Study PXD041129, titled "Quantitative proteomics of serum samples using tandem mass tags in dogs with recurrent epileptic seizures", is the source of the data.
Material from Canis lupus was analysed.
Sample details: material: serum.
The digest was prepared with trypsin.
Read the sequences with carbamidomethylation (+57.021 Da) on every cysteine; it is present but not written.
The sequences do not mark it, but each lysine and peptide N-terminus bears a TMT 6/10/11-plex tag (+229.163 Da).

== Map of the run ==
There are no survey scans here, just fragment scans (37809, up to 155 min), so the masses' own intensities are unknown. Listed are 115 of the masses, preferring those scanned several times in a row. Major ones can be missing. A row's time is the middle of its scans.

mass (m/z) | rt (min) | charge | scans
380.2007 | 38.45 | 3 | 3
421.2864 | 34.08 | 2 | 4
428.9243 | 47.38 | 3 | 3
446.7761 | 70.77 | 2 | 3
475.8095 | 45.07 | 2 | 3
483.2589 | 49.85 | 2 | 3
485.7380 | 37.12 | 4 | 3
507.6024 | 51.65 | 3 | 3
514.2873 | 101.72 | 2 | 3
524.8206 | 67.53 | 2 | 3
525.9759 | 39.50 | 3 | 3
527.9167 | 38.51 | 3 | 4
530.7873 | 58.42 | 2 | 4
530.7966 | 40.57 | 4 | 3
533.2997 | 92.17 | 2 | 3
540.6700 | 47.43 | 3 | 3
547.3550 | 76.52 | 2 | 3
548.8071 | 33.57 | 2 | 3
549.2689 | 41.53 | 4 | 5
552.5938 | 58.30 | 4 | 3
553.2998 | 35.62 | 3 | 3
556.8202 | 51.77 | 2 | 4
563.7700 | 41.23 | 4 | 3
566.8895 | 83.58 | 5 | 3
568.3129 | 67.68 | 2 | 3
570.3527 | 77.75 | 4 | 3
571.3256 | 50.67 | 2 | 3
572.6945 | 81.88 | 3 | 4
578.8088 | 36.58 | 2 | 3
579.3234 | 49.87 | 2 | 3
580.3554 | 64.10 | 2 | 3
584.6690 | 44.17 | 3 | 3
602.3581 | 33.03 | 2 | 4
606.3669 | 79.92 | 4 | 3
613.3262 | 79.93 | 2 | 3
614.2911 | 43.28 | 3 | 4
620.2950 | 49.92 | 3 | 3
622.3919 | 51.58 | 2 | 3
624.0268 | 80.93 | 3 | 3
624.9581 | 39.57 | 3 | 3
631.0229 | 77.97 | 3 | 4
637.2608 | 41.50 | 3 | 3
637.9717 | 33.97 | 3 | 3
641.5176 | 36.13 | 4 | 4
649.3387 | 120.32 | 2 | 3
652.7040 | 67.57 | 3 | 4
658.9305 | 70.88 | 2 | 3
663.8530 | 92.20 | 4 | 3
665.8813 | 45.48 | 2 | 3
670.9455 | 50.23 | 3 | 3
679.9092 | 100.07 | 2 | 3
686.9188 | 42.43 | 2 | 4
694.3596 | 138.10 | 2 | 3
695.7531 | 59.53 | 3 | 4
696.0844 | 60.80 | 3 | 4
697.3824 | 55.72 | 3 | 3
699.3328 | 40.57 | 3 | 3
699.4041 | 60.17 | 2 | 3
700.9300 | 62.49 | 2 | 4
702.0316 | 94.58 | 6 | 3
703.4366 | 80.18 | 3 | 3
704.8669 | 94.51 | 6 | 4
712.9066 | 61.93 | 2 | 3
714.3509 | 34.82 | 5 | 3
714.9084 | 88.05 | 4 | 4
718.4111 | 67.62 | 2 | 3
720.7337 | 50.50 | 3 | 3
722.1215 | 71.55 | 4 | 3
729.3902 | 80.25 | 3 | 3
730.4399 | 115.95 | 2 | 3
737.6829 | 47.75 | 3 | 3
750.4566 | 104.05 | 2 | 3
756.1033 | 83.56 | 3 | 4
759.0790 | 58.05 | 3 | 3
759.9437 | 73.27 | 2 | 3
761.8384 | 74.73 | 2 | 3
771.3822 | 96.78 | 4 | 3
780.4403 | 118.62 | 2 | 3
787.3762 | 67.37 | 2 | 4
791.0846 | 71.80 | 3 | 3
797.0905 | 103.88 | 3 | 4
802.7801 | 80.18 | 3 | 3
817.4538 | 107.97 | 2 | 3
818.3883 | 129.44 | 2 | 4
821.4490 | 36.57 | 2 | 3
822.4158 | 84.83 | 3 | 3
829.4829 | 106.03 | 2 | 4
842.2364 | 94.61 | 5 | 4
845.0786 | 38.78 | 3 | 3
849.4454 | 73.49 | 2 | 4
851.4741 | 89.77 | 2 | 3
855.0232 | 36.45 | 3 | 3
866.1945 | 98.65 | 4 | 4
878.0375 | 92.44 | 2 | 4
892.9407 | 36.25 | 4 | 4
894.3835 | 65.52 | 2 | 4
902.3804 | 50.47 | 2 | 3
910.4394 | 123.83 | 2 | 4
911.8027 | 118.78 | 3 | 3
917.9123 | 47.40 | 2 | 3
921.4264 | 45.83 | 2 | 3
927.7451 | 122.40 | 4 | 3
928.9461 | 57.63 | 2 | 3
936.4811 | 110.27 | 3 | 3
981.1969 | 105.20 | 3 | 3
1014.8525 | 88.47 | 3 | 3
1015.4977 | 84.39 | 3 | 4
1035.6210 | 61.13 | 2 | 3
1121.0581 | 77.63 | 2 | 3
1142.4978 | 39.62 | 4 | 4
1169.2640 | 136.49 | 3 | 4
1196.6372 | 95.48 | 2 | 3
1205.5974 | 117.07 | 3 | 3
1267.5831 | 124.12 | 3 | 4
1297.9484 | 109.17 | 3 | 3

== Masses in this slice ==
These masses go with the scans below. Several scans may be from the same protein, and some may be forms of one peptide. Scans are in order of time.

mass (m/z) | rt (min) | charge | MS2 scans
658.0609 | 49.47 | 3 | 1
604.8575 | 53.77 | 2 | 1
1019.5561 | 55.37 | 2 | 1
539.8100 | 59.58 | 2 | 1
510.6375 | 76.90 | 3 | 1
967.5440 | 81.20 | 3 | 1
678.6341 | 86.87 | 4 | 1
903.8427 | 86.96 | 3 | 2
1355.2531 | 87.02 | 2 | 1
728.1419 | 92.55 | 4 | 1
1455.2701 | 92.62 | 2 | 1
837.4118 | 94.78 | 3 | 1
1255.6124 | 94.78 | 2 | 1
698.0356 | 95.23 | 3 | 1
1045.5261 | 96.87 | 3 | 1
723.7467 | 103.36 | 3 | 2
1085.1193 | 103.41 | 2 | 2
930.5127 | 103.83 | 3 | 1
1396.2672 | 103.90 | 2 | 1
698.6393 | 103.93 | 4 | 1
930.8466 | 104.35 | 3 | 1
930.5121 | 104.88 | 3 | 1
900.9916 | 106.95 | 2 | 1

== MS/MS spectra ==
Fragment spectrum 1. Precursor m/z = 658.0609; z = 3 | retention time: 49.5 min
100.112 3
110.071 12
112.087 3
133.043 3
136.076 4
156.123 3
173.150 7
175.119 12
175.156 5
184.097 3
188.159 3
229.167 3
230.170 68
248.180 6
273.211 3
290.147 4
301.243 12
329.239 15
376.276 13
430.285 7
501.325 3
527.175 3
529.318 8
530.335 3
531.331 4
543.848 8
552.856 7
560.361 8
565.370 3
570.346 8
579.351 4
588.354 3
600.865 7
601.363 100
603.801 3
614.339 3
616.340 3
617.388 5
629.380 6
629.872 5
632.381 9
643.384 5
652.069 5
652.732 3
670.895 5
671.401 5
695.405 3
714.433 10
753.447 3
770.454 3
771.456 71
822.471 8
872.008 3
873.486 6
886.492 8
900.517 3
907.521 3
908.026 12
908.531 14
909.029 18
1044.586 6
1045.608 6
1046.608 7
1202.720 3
First choice: VTTTPKN(+0.98)GPGPSK 99%
Fragment matches: 230.170 whole tag; 301.243 a1; 329.239 b1; 376.276 y1; 430.285 b2; 531.331 b3; 543.848 b6++; 560.361 y3; 570.346 internal PKN(+0.98); 601.363 b7++; 617.388 y4; 629.872 b8++; 632.381 b4; 670.895 y9++; 671.401 y9++ M+1; 714.433 y5; 753.447 y6-H2O; 771.456 y6; 822.471 y12++; 886.492 y7

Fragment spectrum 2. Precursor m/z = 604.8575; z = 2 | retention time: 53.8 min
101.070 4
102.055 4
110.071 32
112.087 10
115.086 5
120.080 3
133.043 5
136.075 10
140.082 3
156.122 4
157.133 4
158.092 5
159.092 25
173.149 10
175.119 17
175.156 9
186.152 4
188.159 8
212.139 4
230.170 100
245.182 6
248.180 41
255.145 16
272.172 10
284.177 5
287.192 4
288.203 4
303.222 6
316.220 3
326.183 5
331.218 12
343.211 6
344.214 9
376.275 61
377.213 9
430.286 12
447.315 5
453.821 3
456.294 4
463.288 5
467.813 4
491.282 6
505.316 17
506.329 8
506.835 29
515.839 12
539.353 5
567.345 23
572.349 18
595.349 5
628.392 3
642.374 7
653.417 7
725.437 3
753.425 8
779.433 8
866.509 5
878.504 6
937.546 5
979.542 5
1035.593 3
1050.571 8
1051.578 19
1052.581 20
First choice: TVHWIAPR 99%
Fragment matches: 110.071 imm(H); 112.087 imm(R-NH3); 158.092 y1-NH3; 159.092 imm(W); 175.119 y1; 230.170 whole tag; 255.145 y2-NH3; 272.172 y2; 303.222 a1; 326.183 y3-NH3; 331.218 b1; 343.211 y3; 377.213 b4++; 430.286 b2; 456.294 y4; 539.353 a3; 567.345 b3; 642.374 y5; 753.425 b4; 779.433 y6; 866.509 b5; 878.504 y7; 937.546 b6

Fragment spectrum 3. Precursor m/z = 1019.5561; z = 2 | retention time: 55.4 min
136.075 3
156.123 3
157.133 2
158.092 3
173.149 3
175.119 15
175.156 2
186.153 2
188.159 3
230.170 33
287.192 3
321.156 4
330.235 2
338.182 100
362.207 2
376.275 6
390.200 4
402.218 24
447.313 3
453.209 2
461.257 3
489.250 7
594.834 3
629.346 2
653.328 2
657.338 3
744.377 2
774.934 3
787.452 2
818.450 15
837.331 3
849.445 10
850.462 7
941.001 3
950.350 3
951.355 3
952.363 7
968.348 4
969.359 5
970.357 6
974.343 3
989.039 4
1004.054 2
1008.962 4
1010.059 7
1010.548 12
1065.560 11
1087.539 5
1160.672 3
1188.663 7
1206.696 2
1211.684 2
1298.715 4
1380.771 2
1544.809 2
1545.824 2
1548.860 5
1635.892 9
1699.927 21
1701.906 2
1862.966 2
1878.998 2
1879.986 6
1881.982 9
First choice: GDSPASSKPVSIDYR with an M+1 precursor 99%
Fragment matches: 136.075 imm(Y); 158.092 y1-NH3; 175.119 y1; 230.170 whole tag; 287.192 b1; 321.156 y2-NH3; 338.182 y2; 402.218 b2; 453.209 y3; 461.257 a3; 489.250 b3; 594.834 b8++; 629.346 a5; 653.328 y5; 657.338 b5; 744.377 b6; 774.934 y12++; 818.450 y13++; 849.445 y7; 850.462 b13++; 1010.548 p-NH3++; 1160.672 a8; 1188.663 b8; 1206.696 y8; 1380.771 y10; 1548.860 y12; 1635.892 y13; 1699.927 b13

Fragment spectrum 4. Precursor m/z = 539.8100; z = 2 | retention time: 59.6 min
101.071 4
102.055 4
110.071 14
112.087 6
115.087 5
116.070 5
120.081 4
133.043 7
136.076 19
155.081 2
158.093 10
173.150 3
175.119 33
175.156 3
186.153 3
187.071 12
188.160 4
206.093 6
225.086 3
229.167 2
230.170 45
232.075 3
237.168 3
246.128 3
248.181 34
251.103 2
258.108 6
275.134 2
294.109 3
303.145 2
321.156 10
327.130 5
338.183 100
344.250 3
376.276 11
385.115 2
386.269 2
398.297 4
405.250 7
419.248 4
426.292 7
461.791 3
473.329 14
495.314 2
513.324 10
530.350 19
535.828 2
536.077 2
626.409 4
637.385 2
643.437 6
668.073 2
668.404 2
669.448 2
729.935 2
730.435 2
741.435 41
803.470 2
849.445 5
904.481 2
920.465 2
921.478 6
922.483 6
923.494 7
First choice: PVSIDYR 98%
Fragment matches: 112.087 imm(R-NH3); 136.076 imm(Y); 158.093 y1-NH3; 175.119 y1; 230.170 whole tag; 275.134 y4-NH3++; 321.156 y2-NH3; 338.183 y2; 398.297 a2; 426.292 b2; 495.314 b3-H2O; 513.324 b3; 626.409 b4; 741.435 b5

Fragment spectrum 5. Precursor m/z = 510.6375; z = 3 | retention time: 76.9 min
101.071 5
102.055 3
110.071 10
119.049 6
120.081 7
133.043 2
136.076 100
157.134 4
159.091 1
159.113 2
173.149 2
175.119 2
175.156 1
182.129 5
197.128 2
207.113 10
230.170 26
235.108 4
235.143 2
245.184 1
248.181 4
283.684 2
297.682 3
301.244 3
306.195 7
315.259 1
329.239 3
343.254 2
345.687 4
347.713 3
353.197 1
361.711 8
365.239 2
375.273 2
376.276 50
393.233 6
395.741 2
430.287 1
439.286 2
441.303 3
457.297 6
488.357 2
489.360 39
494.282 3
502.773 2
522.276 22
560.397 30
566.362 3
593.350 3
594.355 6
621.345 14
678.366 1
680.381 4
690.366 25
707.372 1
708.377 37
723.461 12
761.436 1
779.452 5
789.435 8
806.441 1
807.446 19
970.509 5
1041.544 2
First choice: YEVSVYALK 99%
Fragment matches: 102.055 imm(E); 136.076 imm(Y); 207.113 internal YA-CO; 230.170 whole tag; 235.108 internal YA; 245.184 y2++; 365.239 a1; 376.276 y1; 393.233 b1; 489.360 y2; 494.282 a2; 522.276 b2; 560.397 y3; 593.350 a3; 621.345 b3; 680.381 a4; 690.366 b4-H2O; 708.377 b4; 723.461 y4; 779.452 a5; 789.435 b5-H2O; 807.446 b5; 970.509 b6; 1041.544 b7

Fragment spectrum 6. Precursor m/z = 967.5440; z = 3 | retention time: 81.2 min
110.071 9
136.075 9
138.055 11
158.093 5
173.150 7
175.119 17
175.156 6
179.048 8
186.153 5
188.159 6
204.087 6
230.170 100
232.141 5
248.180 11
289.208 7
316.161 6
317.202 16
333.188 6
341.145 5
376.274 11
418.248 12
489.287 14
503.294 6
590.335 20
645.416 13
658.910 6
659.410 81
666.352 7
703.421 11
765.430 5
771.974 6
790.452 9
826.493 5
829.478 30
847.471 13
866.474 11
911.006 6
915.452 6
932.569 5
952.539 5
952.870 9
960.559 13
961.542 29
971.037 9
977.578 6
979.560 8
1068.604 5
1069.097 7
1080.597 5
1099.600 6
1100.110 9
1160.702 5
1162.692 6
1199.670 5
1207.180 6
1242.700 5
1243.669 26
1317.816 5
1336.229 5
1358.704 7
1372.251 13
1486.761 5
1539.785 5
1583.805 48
First choice: STATISGLKPGADYTITVYAVTGR 99%
Fragment matches: 136.075 imm(Y); 158.093 y1-NH3; 175.119 y1; 230.170 whole tag; 232.141 y2; 289.208 a1; 316.161 y3-NH3; 317.202 b1; 333.188 y3; 341.145 internal PGAD; 418.248 b2; 489.287 b3; 503.294 y5; 590.335 b4; 659.410 b9++; 666.352 y6; 703.421 b5; 765.430 y7; 771.974 b12++; 790.452 b6; 829.478 b13++; 847.471 b7; 866.474 y8; 911.006 b14++; 932.569 a8; 952.539 b15-H2O++; 960.559 b8; 961.542 b15++; 971.037 y16++; 979.560 y9; 1068.604 b17++; 1069.097 b17++ M+1; 1080.597 y10; 1099.600 y19++; 1100.110 y19++ M+1; 1199.670 b19++; 1243.669 y11; 1317.816 b9; 1358.704 y12; 1486.761 y14; 1583.805 y15

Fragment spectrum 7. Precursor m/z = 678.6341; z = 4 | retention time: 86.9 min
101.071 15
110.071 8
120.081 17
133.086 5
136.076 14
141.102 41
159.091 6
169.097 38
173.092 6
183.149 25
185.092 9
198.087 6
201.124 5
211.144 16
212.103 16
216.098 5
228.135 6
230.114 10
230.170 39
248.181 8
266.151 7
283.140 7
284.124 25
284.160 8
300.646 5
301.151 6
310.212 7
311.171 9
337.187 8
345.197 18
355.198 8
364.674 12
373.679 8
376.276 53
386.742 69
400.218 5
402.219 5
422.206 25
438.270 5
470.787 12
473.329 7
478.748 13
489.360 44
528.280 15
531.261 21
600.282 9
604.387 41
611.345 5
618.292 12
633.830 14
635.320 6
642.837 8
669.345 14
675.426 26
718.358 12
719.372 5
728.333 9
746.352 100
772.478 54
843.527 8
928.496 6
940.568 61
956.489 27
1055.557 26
First choice: N(+0.98)GESQPLVQTAVTTIPAPADLK with an M+2 precursor 90%
Fragment matches: 101.071 imm(Q); 141.102 internal PA-CO; 169.097 internal PA; 173.092 internal TA; 183.149 internal PL-CO; 198.087 internal SQ-H2O; 201.124 internal VT; 211.144 internal PL; 212.103 internal QT-H2O; 216.098 internal SQ; 228.135 internal VQ; 230.114 internal QT; 230.170 whole tag; 266.151 internal PAP; 283.140 internal QTA-H2O; 284.124 internal PAD; 301.151 internal QTA; 310.212 internal PLV; 337.187 internal PAPA; 345.197 b1; 376.276 y1; 386.742 y5++; 400.218 internal VQTA; 402.219 b2; 438.270 internal QPLV; 470.787 y7++; 489.360 y2; 531.261 b3; 600.282 b4-H2O; 604.387 y3; 618.292 b4; 675.426 y4; 718.358 a5; 746.352 b5; 772.478 y5; 928.496 a7; 940.568 y7; 956.489 b7; 1055.557 b8

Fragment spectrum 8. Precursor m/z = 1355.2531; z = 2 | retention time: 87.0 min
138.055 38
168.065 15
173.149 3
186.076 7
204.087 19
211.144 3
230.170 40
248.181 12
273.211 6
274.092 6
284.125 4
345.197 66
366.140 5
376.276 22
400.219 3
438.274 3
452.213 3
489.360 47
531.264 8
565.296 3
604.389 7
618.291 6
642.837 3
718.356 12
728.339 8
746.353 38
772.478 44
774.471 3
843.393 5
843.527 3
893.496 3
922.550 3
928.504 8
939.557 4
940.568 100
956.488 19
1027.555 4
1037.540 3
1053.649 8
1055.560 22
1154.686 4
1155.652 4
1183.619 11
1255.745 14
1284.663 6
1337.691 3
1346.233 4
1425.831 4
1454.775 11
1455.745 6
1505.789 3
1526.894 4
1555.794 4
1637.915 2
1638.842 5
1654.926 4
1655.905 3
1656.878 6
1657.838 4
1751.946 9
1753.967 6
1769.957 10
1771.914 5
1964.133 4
First choice: N(+0.98)GESQPLVQTAVTTIPAPADLK 99%
Fragment matches: 211.144 internal PL; 230.170 whole tag; 284.125 internal PAD; 345.197 b1; 376.276 y1; 400.219 internal VQTA; 438.274 internal QPLV; 452.213 internal PAPAD; 489.360 y2; 531.264 b3; 565.296 internal PAPADL; 604.389 y3; 618.291 b4; 718.356 a5; 728.339 b5-H2O; 746.353 b5; 772.478 y5; 843.393 b6; 843.527 y6; 922.550 y7-H2O; 940.568 y7; 956.488 b7; 1037.540 b8-H2O; 1053.649 y8; 1055.560 b8; 1154.686 y9; 1183.619 b9; 1255.745 y10; 1284.663 b10; 1337.691 b11-H2O; 1346.233 p-H2O++; 1425.831 y12; 1454.775 b12; 1526.894 y13; 1555.794 b13; 1637.915 y14-NH3; 1638.842 b14-H2O; 1654.926 y14; 1656.878 b14; 1751.946 b15-H2O; 1769.957 b15; 1964.133 y17

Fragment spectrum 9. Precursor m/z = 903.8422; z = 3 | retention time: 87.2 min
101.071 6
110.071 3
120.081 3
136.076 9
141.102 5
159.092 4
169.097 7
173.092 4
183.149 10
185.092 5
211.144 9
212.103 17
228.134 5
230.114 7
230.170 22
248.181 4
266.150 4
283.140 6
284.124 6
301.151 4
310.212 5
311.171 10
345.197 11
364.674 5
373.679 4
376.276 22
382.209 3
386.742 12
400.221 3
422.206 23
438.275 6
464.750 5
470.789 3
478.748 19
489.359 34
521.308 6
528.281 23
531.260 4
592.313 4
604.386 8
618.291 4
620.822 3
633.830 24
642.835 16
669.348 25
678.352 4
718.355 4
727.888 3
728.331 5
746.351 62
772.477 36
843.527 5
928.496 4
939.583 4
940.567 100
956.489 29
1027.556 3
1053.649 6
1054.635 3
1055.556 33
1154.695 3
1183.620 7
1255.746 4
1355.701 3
Same neutral mass as scan 8, in a different charge state and at about the same time. The peaks in common include scan 8's y1, y2, y3, y5, y7, y8, y9 and y10.
First choice: N(+0.98)GESQPLVQTAVTTIPAPADLK 99%
Fragment matches: 101.071 imm(Q); 141.102 internal PA-CO; 169.097 internal PA; 173.092 internal TA; 183.149 internal PL-CO; 211.144 internal PL; 212.103 internal QT-H2O; 228.134 internal VQ; 230.114 internal QT; 230.170 whole tag; 266.150 internal PAP; 283.140 internal QTA-H2O; 284.124 internal PAD; 301.151 internal QTA; 310.212 internal PLV; 345.197 b1; 376.276 y1; 386.742 y5++; 400.221 internal VQTA; 470.789 y7++; 489.359 y2; 531.260 b3; 604.386 y3; 618.291 b4; 718.355 a5; 746.351 b5; 772.477 y5; 928.496 a7; 940.567 y7; 956.489 b7; 1027.556 a8; 1053.649 y8; 1055.556 b8; 1154.695 y9; 1183.620 b9; 1255.746 y10; 1355.701 b11

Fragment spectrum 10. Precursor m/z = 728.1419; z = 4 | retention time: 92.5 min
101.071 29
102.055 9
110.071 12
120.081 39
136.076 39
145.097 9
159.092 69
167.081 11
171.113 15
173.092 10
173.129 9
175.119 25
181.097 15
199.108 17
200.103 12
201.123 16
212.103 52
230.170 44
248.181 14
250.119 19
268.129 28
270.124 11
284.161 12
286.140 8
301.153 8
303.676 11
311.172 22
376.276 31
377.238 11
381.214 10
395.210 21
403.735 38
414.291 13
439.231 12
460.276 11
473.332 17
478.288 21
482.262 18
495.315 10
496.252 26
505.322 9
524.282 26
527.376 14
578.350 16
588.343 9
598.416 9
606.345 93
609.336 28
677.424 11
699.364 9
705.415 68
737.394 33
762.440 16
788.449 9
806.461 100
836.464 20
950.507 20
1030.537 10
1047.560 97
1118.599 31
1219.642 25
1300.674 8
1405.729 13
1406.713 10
First choice: FTQVTPTSLTAQWTAPNVQLTGYR 99%
Fragment matches: 101.071 imm(Q); 120.081 imm(F); 136.076 imm(Y); 145.097 internal TA-CO; 159.092 imm(W); 171.113 internal TP-CO; 173.092 internal TA; 173.129 internal VT-CO; 175.119 y1; 181.097 internal TP-H2O; 199.108 internal TP; 200.103 internal AQ; 201.123 internal VT; 212.103 internal PN; 230.170 whole tag; 268.129 internal PTS-H2O; 286.140 internal PTS; 301.153 internal TAQ; 311.172 internal PNV; 377.238 b1; 439.231 internal PNVQ; 460.276 b2-H2O; 478.288 b2; 496.252 y4; 524.282 y9++; 578.350 a3; 606.345 b3; 609.336 y5; 677.424 a4; 705.415 b4; 737.394 y6; 788.449 b5-H2O; 806.461 b5; 836.464 y7; 950.507 y8; 1030.537 y9-NH3; 1047.560 y9; 1118.599 y10; 1219.642 y11; 1405.729 y12

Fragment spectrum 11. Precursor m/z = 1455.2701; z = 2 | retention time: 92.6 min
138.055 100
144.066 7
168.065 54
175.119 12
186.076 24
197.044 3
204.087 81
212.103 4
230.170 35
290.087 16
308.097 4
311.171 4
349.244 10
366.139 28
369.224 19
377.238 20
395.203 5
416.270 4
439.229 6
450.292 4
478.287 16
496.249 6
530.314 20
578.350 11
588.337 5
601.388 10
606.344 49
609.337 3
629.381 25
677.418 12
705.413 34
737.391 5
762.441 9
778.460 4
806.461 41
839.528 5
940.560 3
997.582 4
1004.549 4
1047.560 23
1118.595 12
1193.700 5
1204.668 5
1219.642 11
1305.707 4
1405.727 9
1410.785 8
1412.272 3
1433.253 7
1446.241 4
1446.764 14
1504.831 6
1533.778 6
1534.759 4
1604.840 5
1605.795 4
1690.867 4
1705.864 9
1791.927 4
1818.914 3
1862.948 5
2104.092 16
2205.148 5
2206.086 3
The same neutral mass as scan 10, in a different charge state and at about the same time. The peaks in common include scan 10's y1, y4, y5, y6, y9, y10, y11 and y12.
First choice: FTQVTPTSLTAQWTAPNVQLTGYR 99%
Fragment matches: 175.119 y1; 212.103 internal PN; 230.170 whole tag; 311.171 internal PNV; 349.244 a1; 377.238 b1; 395.203 y3; 439.229 internal PNVQ; 450.292 a2; 478.287 b2; 496.249 y4; 578.350 a3; 588.337 b3-H2O; 606.344 b3; 609.337 y5; 677.418 a4; 705.413 b4; 737.391 y6; 778.460 a5; 806.461 b5; 1004.549 b7; 1047.560 y9; 1118.595 y10; 1204.668 b9; 1219.642 y11; 1305.707 b10; 1405.727 y12; 1446.241 p-H2O++; 1446.764 p-NH3++; 1504.831 b12; 1533.778 y13; 1604.840 y14; 1690.867 b13; 1705.864 y15; 1791.927 b14; 1818.914 y16; 1862.948 b15; 2104.092 y19; 2205.148 y20

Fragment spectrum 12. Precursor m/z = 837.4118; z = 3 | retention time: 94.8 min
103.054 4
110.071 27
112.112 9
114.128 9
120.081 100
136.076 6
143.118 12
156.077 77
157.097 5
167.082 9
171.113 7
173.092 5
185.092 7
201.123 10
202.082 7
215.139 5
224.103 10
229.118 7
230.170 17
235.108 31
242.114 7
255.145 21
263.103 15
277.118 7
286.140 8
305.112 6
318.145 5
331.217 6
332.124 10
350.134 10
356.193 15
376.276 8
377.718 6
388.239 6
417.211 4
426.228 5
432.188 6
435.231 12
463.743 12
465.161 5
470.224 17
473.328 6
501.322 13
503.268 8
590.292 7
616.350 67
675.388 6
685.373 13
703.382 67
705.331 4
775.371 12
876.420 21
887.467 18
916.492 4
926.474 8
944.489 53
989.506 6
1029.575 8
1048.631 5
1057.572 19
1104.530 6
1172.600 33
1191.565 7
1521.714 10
First choice: TGLDSPSGIDFSDITANSFTVH 99%
Fragment matches: 110.071 imm(H); 120.081 imm(F); 143.118 internal GL-CO; 156.077 y1; 157.097 internal SP-CO; 167.082 internal SP-H2O; 171.113 internal GL; 173.092 internal TA; 185.092 internal SP; 201.123 internal TV; 202.082 internal NS; 215.139 internal IT; 224.103 internal PSG-H2O; 229.118 internal LD; 230.170 whole tag; 235.108 internal FS; 242.114 internal PSG; 255.145 y2; 263.103 internal DF; 286.140 internal GLD; 331.217 b1; 332.124 internal DFS-H2O; 350.134 internal DFS; 356.193 y3; 388.239 b2; 465.161 internal DFSD; 470.224 internal PSGID; 473.328 a3; 501.322 b3; 590.292 y5; 616.350 b4; 675.388 a5; 685.373 b5-H2O; 703.382 b5; 775.371 y7; 876.420 y8; 887.467 b7; 916.492 a8; 926.474 b8-H2O; 944.489 b8; 989.506 y9; 1029.575 a9; 1057.572 b9; 1104.530 y10; 1172.600 b10; 1191.565 y11; 1521.714 b13

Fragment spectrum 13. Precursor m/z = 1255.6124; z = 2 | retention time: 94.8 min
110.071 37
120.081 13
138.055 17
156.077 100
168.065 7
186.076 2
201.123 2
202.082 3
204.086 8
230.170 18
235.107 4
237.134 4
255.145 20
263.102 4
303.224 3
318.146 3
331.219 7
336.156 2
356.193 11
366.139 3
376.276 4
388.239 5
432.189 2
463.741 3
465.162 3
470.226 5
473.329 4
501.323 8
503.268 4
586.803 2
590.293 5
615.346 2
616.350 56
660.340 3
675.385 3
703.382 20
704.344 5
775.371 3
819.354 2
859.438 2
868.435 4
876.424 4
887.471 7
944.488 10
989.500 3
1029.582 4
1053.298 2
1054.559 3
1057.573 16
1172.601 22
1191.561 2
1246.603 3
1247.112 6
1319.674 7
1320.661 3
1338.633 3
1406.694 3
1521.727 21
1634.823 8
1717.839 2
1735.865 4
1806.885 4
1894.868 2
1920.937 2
Same neutral mass as scan 12, at another charge and at about the same time. The peaks in common include that scan's y1, y2, y3, y5, y7, y8, y9 and y11.
First choice: TGLDSPSGIDFSDITANSFTVH 99%
Fragment matches: 110.071 imm(H); 120.081 imm(F); 156.077 y1; 201.123 internal TV; 202.082 internal NS; 230.170 whole tag; 235.107 internal FS; 237.134 y2-H2O; 255.145 y2; 263.102 internal DF; 303.224 a1; 318.146 internal SFT-H2O; 331.219 b1; 336.156 internal SFT; 356.193 y3; 388.239 b2; 465.162 internal DFSD; 470.226 internal PSGID; 473.329 a3; 501.323 b3; 503.268 y4; 590.293 y5; 616.350 b4; 675.385 a5; 703.382 b5; 704.344 y6; 775.371 y7; 876.424 y8; 887.471 b7; 944.488 b8; 989.500 y9; 1029.582 a9; 1057.573 b9; 1172.601 b10; 1191.561 y11; 1246.603 p-H2O++; 1247.112 p-NH3++; 1319.674 b11; 1338.633 y12; 1406.694 b12; 1521.727 b13; 1634.823 b14; 1717.839 b15-H2O; 1735.865 b15; 1806.885 b16; 1894.868 y18; 1920.937 b17

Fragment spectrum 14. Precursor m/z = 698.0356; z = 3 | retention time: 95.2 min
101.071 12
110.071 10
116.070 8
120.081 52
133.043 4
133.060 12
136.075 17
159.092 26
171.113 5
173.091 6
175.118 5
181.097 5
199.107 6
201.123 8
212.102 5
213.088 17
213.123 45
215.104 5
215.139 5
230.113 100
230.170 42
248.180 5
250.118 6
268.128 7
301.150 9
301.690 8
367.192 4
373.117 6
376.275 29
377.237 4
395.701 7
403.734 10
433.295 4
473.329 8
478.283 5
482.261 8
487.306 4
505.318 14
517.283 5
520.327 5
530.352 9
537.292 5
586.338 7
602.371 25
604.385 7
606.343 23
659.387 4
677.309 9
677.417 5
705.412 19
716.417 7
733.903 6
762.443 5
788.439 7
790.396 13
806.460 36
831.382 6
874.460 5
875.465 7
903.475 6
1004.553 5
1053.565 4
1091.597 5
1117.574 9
Compared with scan 11, this peptide measures about 817.44 Da lighter. The peaks in common include scan 11's b1, b2, b3, b4, b5 and b7. Moved by the same mass: that scan's y9 to 230.113 (y2 here), y10 to 301.150 (y3 here).
First choice: FTQVTPTSLTAQWTAPN 99%
Fragment matches: 101.071 imm(Q); 120.081 imm(F); 133.060 y1; 159.092 imm(W); 171.113 internal TP-CO; 173.091 internal TA; 181.097 internal TP-H2O; 199.107 internal TP; 201.123 internal VT; 212.102 y2-H2O; 213.088 y2-NH3; 215.139 internal LT; 230.113 y2; 230.170 whole tag; 301.150 y3; 377.237 b1; 478.283 b2; 606.343 b3; 677.417 a4; 705.412 b4; 806.460 b5; 1004.553 b7; 1091.597 b8

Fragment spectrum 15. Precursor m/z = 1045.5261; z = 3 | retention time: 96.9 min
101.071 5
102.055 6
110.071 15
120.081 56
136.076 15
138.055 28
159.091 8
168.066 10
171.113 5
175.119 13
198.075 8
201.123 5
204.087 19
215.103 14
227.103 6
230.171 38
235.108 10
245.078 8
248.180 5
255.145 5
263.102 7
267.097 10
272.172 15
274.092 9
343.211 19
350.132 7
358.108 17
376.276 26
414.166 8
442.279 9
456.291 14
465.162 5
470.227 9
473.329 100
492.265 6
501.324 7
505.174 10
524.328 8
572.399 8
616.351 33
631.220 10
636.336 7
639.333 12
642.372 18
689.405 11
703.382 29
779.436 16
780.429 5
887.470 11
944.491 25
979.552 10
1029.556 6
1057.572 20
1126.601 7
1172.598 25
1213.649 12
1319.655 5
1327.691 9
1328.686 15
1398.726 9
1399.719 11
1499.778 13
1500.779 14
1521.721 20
Compared with scan 12, the neutral mass is about 624.34 Da heavier. Recurring here: that scan's b3, b4, b5, b7, b8, b9, b10 and b13. Moved by the same mass: scan 12's y7 to 1399.719 (y12 here), y8 to 1500.779 (y13 here).
First choice: TGLDSPSGIDFSDITAN(+0.98)SFTVHWIAPR 50%; alternatively TGLDSPSGIDFSDITANSFTVHWIAPR with an M+1 precursor 35%
The extra dalton could be deamidation or an isotope peak.
Fragment matches (best match): 110.071 imm(H); 120.081 imm(F); 159.091 imm(W); 171.113 internal GL; 175.119 y1; 201.123 internal TV; 230.171 whole tag; 235.108 internal FS; 255.145 y2-NH3; 263.102 internal DF; 272.172 y2; 343.211 y3; 350.132 internal DFS; 456.291 y4; 465.162 internal DFSD; 470.227 internal PSGID; 473.329 a3; 501.324 b3; 616.351 b4; 642.372 y5; 703.382 b5; 779.436 y6; 887.470 b7; 944.491 b8; 979.552 y8; 1057.572 b9; 1126.601 y9; 1172.598 b10; 1213.649 y10; 1319.655 b11; 1328.686 y11; 1399.719 y12; 1500.779 y13; 1521.721 b13

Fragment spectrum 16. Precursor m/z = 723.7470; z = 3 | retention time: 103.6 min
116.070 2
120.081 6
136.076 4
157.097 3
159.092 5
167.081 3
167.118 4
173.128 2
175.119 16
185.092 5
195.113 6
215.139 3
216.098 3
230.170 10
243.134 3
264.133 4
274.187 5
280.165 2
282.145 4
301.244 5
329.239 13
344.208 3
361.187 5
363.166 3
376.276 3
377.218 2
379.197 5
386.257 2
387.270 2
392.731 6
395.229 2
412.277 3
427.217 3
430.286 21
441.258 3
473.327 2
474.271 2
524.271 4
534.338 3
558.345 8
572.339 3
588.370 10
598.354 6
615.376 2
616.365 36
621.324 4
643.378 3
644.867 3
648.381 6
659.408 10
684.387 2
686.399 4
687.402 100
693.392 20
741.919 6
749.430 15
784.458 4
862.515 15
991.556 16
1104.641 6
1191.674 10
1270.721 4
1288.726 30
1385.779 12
First choice: VTWAPPPSIELTNFLVR 99%
Fragment matches: 120.081 imm(F); 157.097 internal PS-CO; 159.092 imm(W); 167.081 internal PS-H2O; 167.118 internal PP-CO; 175.119 y1; 185.092 internal PS; 195.113 internal PP; 215.139 internal LT; 216.098 internal TN; 230.170 whole tag; 243.134 internal IE; 264.133 internal PPS-H2O; 274.187 y2; 282.145 internal PPS; 301.244 a1; 329.239 b1; 363.166 internal TNF; 379.197 internal PPPS; 387.270 y3; 395.229 internal PPSI; 412.277 b2-H2O; 427.217 internal PSIE; 430.286 b2; 474.271 internal NFLV; 524.271 internal PPSIE; 534.338 y4; 588.370 a3; 598.354 b3-H2O; 616.365 b3; 621.324 internal PPPSIE; 644.867 y11++; 648.381 y5; 659.408 a4; 684.387 y12-H2O++; 687.402 b4; 693.392 y12++; 741.919 y13++; 749.430 y6; 784.458 b5; 862.515 y7; 991.556 y8; 1104.641 y9; 1191.674 y10; 1270.721 y11-H2O; 1288.726 y11; 1385.779 y12

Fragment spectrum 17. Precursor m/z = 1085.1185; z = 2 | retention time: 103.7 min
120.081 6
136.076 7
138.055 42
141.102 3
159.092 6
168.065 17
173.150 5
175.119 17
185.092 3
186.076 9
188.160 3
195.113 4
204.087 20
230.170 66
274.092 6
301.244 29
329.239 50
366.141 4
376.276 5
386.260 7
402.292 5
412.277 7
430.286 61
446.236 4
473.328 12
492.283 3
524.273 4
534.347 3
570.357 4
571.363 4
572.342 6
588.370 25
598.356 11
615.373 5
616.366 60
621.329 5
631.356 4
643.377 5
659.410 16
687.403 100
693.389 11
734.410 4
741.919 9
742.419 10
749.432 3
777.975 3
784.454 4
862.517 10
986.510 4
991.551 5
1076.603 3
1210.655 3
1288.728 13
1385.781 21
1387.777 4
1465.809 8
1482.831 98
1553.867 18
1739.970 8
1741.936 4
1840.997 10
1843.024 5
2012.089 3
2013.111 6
The same neutral mass as scan 16, in a different charge state and at about the same time. Recurring here: scan 16's y1, y6, y7, y8, y11, y12, y12++ and y13++.
First choice: VTWAPPPSIELTNFLVR 99%
Fragment matches: 120.081 imm(F); 159.092 imm(W); 175.119 y1; 185.092 internal PS; 195.113 internal PP; 230.170 whole tag; 301.244 a1; 329.239 b1; 402.292 a2; 412.277 b2-H2O; 430.286 b2; 492.283 internal PPPSI; 524.273 internal PPSIE; 588.370 a3; 598.356 b3-H2O; 616.366 b3; 631.356 y5-NH3; 659.410 a4; 687.403 b4; 693.389 y12++; 741.919 y13++; 742.419 y13++ M+1; 749.432 y6; 784.454 b5; 862.517 y7; 991.551 y8; 1076.603 p-NH3++; 1288.728 y11; 1385.781 y12; 1465.809 y13-NH3; 1482.831 y13; 1553.867 y14; 1840.997 y16

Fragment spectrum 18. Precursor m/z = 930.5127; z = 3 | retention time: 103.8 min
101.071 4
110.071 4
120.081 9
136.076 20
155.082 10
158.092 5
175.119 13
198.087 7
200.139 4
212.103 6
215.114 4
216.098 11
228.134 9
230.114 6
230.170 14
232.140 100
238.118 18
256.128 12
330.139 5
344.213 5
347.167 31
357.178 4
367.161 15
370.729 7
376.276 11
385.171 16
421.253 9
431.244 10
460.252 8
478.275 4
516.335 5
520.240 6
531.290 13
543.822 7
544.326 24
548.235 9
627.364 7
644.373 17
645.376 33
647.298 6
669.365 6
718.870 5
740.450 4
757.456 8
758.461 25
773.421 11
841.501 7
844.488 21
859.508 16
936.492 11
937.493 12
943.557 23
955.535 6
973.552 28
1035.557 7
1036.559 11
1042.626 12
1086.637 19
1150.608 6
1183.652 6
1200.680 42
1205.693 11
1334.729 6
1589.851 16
First choice: NSITLTNLNPGTEYVVSIIALN(+0.98)GR 99%
Fragment matches: 136.076 imm(Y); 155.082 internal PG; 158.092 y1-NH3; 175.119 y1; 198.087 internal TN-H2O; 200.139 internal NL-CO; 212.103 internal NP; 215.114 y2-NH3; 216.098 internal TN; 228.134 internal NL; 230.170 whole tag; 232.140 y2; 238.118 internal PGT-H2O; 256.128 internal PGT; 330.139 y3-NH3; 344.213 b1; 347.167 y3; 357.178 internal ALN(+0.98)G; 385.171 internal PGTE; 431.244 b2; 460.252 y4; 516.335 a3; 531.290 y5; 544.326 b3; 548.235 internal PGTEY; 627.364 b4-H2O; 644.373 y6; 645.376 b4; 740.450 b5-H2O; 757.456 y7; 758.461 b5; 841.501 b6-H2O; 844.488 y8; 859.508 b6; 943.557 y9; 955.535 b7-H2O; 973.552 b7; 1042.626 y10; 1086.637 b8; 1183.652 b9-NH3; 1200.680 b9; 1205.693 y11; 1334.729 y12; 1589.851 y15

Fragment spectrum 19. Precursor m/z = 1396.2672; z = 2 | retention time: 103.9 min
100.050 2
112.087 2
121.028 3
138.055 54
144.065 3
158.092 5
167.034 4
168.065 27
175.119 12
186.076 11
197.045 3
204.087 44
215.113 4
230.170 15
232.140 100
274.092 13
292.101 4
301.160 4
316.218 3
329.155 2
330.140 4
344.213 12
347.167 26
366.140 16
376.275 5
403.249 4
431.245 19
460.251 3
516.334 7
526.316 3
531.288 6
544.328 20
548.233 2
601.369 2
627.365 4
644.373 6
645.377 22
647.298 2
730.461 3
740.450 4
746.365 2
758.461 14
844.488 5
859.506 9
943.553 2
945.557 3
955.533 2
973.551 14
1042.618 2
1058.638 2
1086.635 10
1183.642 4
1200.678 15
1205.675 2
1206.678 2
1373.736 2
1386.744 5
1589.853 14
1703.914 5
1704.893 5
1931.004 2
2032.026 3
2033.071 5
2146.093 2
First choice: NSITLTNLNPGTEYVVSIIALN(+0.98)GR with an M+2 precursor 90%
Fragment matches: 112.087 imm(R-NH3); 158.092 y1-NH3; 175.119 y1; 215.113 y2-NH3; 230.170 whole tag; 232.140 y2; 316.218 a1; 329.155 y3-H2O; 330.140 y3-NH3; 344.213 b1; 347.167 y3; 403.249 a2; 431.245 b2; 460.251 y4; 516.334 a3; 526.316 b3-H2O; 531.288 y5; 544.328 b3; 548.233 internal PGTEY; 627.365 b4-H2O; 644.373 y6; 645.377 b4; 730.461 a5; 740.450 b5-H2O; 758.461 b5; 844.488 y8; 859.506 b6; 943.553 y9; 945.557 a7; 955.533 b7-H2O; 973.551 b7; 1042.618 y10; 1058.638 a8; 1086.635 b8; 1183.642 b9-NH3; 1200.678 b9; 1386.744 p-NH3++; 1589.853 y15; 2033.071 b17

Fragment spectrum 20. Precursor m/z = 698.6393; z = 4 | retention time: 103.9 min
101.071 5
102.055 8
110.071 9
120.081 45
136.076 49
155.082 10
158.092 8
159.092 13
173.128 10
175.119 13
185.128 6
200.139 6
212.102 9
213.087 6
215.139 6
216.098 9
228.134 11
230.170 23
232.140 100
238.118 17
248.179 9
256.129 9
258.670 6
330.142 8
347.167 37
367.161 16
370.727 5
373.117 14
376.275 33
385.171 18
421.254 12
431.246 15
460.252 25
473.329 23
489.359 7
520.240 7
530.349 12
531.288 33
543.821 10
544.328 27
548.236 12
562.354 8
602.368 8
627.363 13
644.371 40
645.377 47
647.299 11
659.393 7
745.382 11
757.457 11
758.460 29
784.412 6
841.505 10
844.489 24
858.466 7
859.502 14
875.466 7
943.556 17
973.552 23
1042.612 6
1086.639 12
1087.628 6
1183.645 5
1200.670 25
First choice: NSITLTNLNPGTEYVVSIIALN(+0.98)GR with an M+2 precursor 90%
Fragment matches: 102.055 imm(E); 136.076 imm(Y); 155.082 internal PG; 158.092 y1-NH3; 175.119 y1; 185.128 internal IA; 200.139 internal NL-CO; 212.102 internal NP; 215.139 internal IT; 216.098 internal TN; 228.134 internal NL; 230.170 whole tag; 232.140 y2; 238.118 internal PGT-H2O; 256.129 internal PGT; 330.142 y3-NH3; 347.167 y3; 385.171 internal PGTE; 431.246 b2; 460.252 y4; 531.288 y5; 544.328 b3; 548.236 internal PGTEY; 627.363 b4-H2O; 644.371 y6; 645.377 b4; 647.299 internal PGTEYV; 757.457 y7; 758.460 b5; 841.505 b6-H2O; 844.489 y8; 859.502 b6; 943.556 y9; 973.552 b7; 1086.639 b8; 1183.645 b9-NH3; 1200.670 b9

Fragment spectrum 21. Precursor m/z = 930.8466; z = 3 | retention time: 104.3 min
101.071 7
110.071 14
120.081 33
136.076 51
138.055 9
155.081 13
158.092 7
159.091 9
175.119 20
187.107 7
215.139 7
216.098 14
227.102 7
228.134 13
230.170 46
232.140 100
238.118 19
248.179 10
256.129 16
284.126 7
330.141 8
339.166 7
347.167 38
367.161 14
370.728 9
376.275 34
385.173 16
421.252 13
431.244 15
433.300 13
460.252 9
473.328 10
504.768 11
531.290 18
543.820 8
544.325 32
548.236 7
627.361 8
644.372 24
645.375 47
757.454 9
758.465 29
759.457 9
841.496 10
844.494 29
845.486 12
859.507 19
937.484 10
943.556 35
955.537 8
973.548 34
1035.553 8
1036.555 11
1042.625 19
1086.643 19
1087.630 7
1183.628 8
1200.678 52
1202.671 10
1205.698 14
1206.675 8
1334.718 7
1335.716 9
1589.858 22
First choice: NSITLTNLNPGTEYVVSIIALN(+0.98)GR with an M+1 precursor 90%
Fragment matches: 136.076 imm(Y); 155.081 internal PG; 158.092 y1-NH3; 175.119 y1; 187.107 internal VS; 215.139 internal IT; 216.098 internal TN; 228.134 internal NL; 230.170 whole tag; 232.140 y2; 238.118 internal PGT-H2O; 256.129 internal PGT; 330.141 y3-NH3; 347.167 y3; 385.173 internal PGTE; 431.244 b2; 460.252 y4; 531.290 y5; 544.325 b3; 548.236 internal PGTEY; 627.361 b4-H2O; 644.372 y6; 645.375 b4; 757.454 y7; 758.465 b5; 841.496 b6-H2O; 844.494 y8; 859.507 b6; 943.556 y9; 955.537 b7-H2O; 973.548 b7; 1042.625 y10; 1086.643 b8; 1200.678 b9; 1205.698 y11; 1334.718 y12; 1335.716 y12 M+1; 1589.858 y15

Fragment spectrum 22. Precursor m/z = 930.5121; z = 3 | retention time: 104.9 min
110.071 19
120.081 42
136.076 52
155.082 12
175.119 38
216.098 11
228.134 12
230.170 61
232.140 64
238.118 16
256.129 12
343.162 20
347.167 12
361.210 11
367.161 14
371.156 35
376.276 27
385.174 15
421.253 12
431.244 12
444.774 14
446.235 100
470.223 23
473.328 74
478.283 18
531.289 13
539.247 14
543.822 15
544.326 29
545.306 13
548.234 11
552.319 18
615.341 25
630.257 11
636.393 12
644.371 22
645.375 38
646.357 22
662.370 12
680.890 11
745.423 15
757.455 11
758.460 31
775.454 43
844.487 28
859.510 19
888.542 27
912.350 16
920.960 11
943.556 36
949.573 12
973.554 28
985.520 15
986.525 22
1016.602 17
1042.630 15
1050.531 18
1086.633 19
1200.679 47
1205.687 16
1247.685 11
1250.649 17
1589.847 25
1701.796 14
The same precursor as scan 18. The peaks in common include scan 18's y5, y6, y7, y8, y9, y10, y11 and y15.
First choice: NSITLTNLNPGTEYVVSIIALN(+0.98)GR 99%
Fragment matches: 136.076 imm(Y); 175.119 y1; 230.170 whole tag; 232.140 y2; 238.118 internal PGT-H2O; 256.129 internal PGT; 347.167 y3; 385.174 internal PGTE; 431.244 b2; 531.289 y5; 544.326 b3; 548.234 internal PGTEY; 644.371 y6; 645.375 b4; 757.455 y7; 758.460 b5; 844.487 y8; 859.510 b6; 943.556 y9; 973.554 b7; 1042.630 y10; 1086.633 b8; 1200.679 b9; 1205.687 y11; 1589.847 y15

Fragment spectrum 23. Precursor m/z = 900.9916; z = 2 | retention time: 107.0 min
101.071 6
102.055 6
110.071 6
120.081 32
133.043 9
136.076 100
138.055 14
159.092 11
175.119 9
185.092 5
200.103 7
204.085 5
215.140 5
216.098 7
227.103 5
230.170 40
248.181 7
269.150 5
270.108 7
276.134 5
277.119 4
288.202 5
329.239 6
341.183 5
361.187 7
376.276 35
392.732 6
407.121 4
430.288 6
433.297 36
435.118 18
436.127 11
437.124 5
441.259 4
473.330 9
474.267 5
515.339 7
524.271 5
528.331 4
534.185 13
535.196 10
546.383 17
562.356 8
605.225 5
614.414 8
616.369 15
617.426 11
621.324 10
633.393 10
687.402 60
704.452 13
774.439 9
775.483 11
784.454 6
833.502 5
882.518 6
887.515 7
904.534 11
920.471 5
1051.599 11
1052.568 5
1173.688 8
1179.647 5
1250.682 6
Relative to scan 16, this peptide measures about 368.25 Da lighter. Shared peaks include that scan's b1, b2, b3, b4 and b5. Shifted by that mass: scan 16's y11 to 920.471 (y8 here).
First choice: VTWAPPPSIELTNF 75%
Fragment matches: 102.055 imm(E); 120.081 imm(F); 159.092 imm(W); 230.170 whole tag; 329.239 b1; 430.288 b2; 616.369 b3; 687.402 b4; 784.454 b5; 920.471 y8

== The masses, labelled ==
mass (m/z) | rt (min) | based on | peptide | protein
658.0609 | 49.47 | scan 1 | VTTTPKN(+0.98)GPGPSK | FN1
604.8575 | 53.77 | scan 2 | TVHWIAPR | FN1
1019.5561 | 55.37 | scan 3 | GDSPASSKPVSIDYR with an M+1 precursor | FN1
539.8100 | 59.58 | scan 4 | PVSIDYR | FN1
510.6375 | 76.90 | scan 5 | YEVSVYALK | FN1
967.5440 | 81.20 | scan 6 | STATISGLKPGADYTITVYAVTGR | FN1
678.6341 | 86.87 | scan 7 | N(+0.98)GESQPLVQTAVTTIPAPADLK with an M+2 precursor | FN1
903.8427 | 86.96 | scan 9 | N(+0.98)GESQPLVQTAVTTIPAPADLK | FN1
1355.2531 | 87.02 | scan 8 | N(+0.98)GESQPLVQTAVTTIPAPADLK | FN1
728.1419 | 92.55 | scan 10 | FTQVTPTSLTAQWTAPNVQLTGYR | FN1
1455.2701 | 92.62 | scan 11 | FTQVTPTSLTAQWTAPNVQLTGYR | FN1
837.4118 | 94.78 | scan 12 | TGLDSPSGIDFSDITANSFTVH | FN1
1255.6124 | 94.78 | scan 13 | TGLDSPSGIDFSDITANSFTVH | FN1
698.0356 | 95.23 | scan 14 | FTQVTPTSLTAQWTAPN | FN1
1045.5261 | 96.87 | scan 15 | TGLDSPSGIDFSDITAN(+0.98)SFTVHWIAPR (uncertain) | FN1
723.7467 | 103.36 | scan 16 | VTWAPPPSIELTNFLVR | FN1
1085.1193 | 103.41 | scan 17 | VTWAPPPSIELTNFLVR | FN1
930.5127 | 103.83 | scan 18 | NSITLTNLNPGTEYVVSIIALN(+0.98)GR | FN1
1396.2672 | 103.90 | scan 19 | NSITLTNLNPGTEYVVSIIALN(+0.98)GR with an M+2 precursor | FN1
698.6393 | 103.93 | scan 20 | NSITLTNLNPGTEYVVSIIALN(+0.98)GR with an M+2 precursor | FN1
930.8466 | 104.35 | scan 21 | NSITLTNLNPGTEYVVSIIALN(+0.98)GR with an M+1 precursor | FN1
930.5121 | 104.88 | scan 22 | NSITLTNLNPGTEYVVSIIALN(+0.98)GR | FN1
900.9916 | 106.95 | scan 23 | VTWAPPPSIELTNF (uncertain) | FN1, if the peptide is right

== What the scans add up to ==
- Scans 1, 2, 3, 4, 5, 6, 7, 8, 9, 10, 11, 12, 13, 14, 15, 16, 17, 18, 19, 20, 21 and 22: 13 peptides of Fibronectin (FN1, Q28275). These scans cover residues 1340-1356, 1411-1437, 1466-1489, 1542-1580, 1613-1625, 1657-1702 and 1737-1745 of its 2208 residues. Scan 23 may belong here too.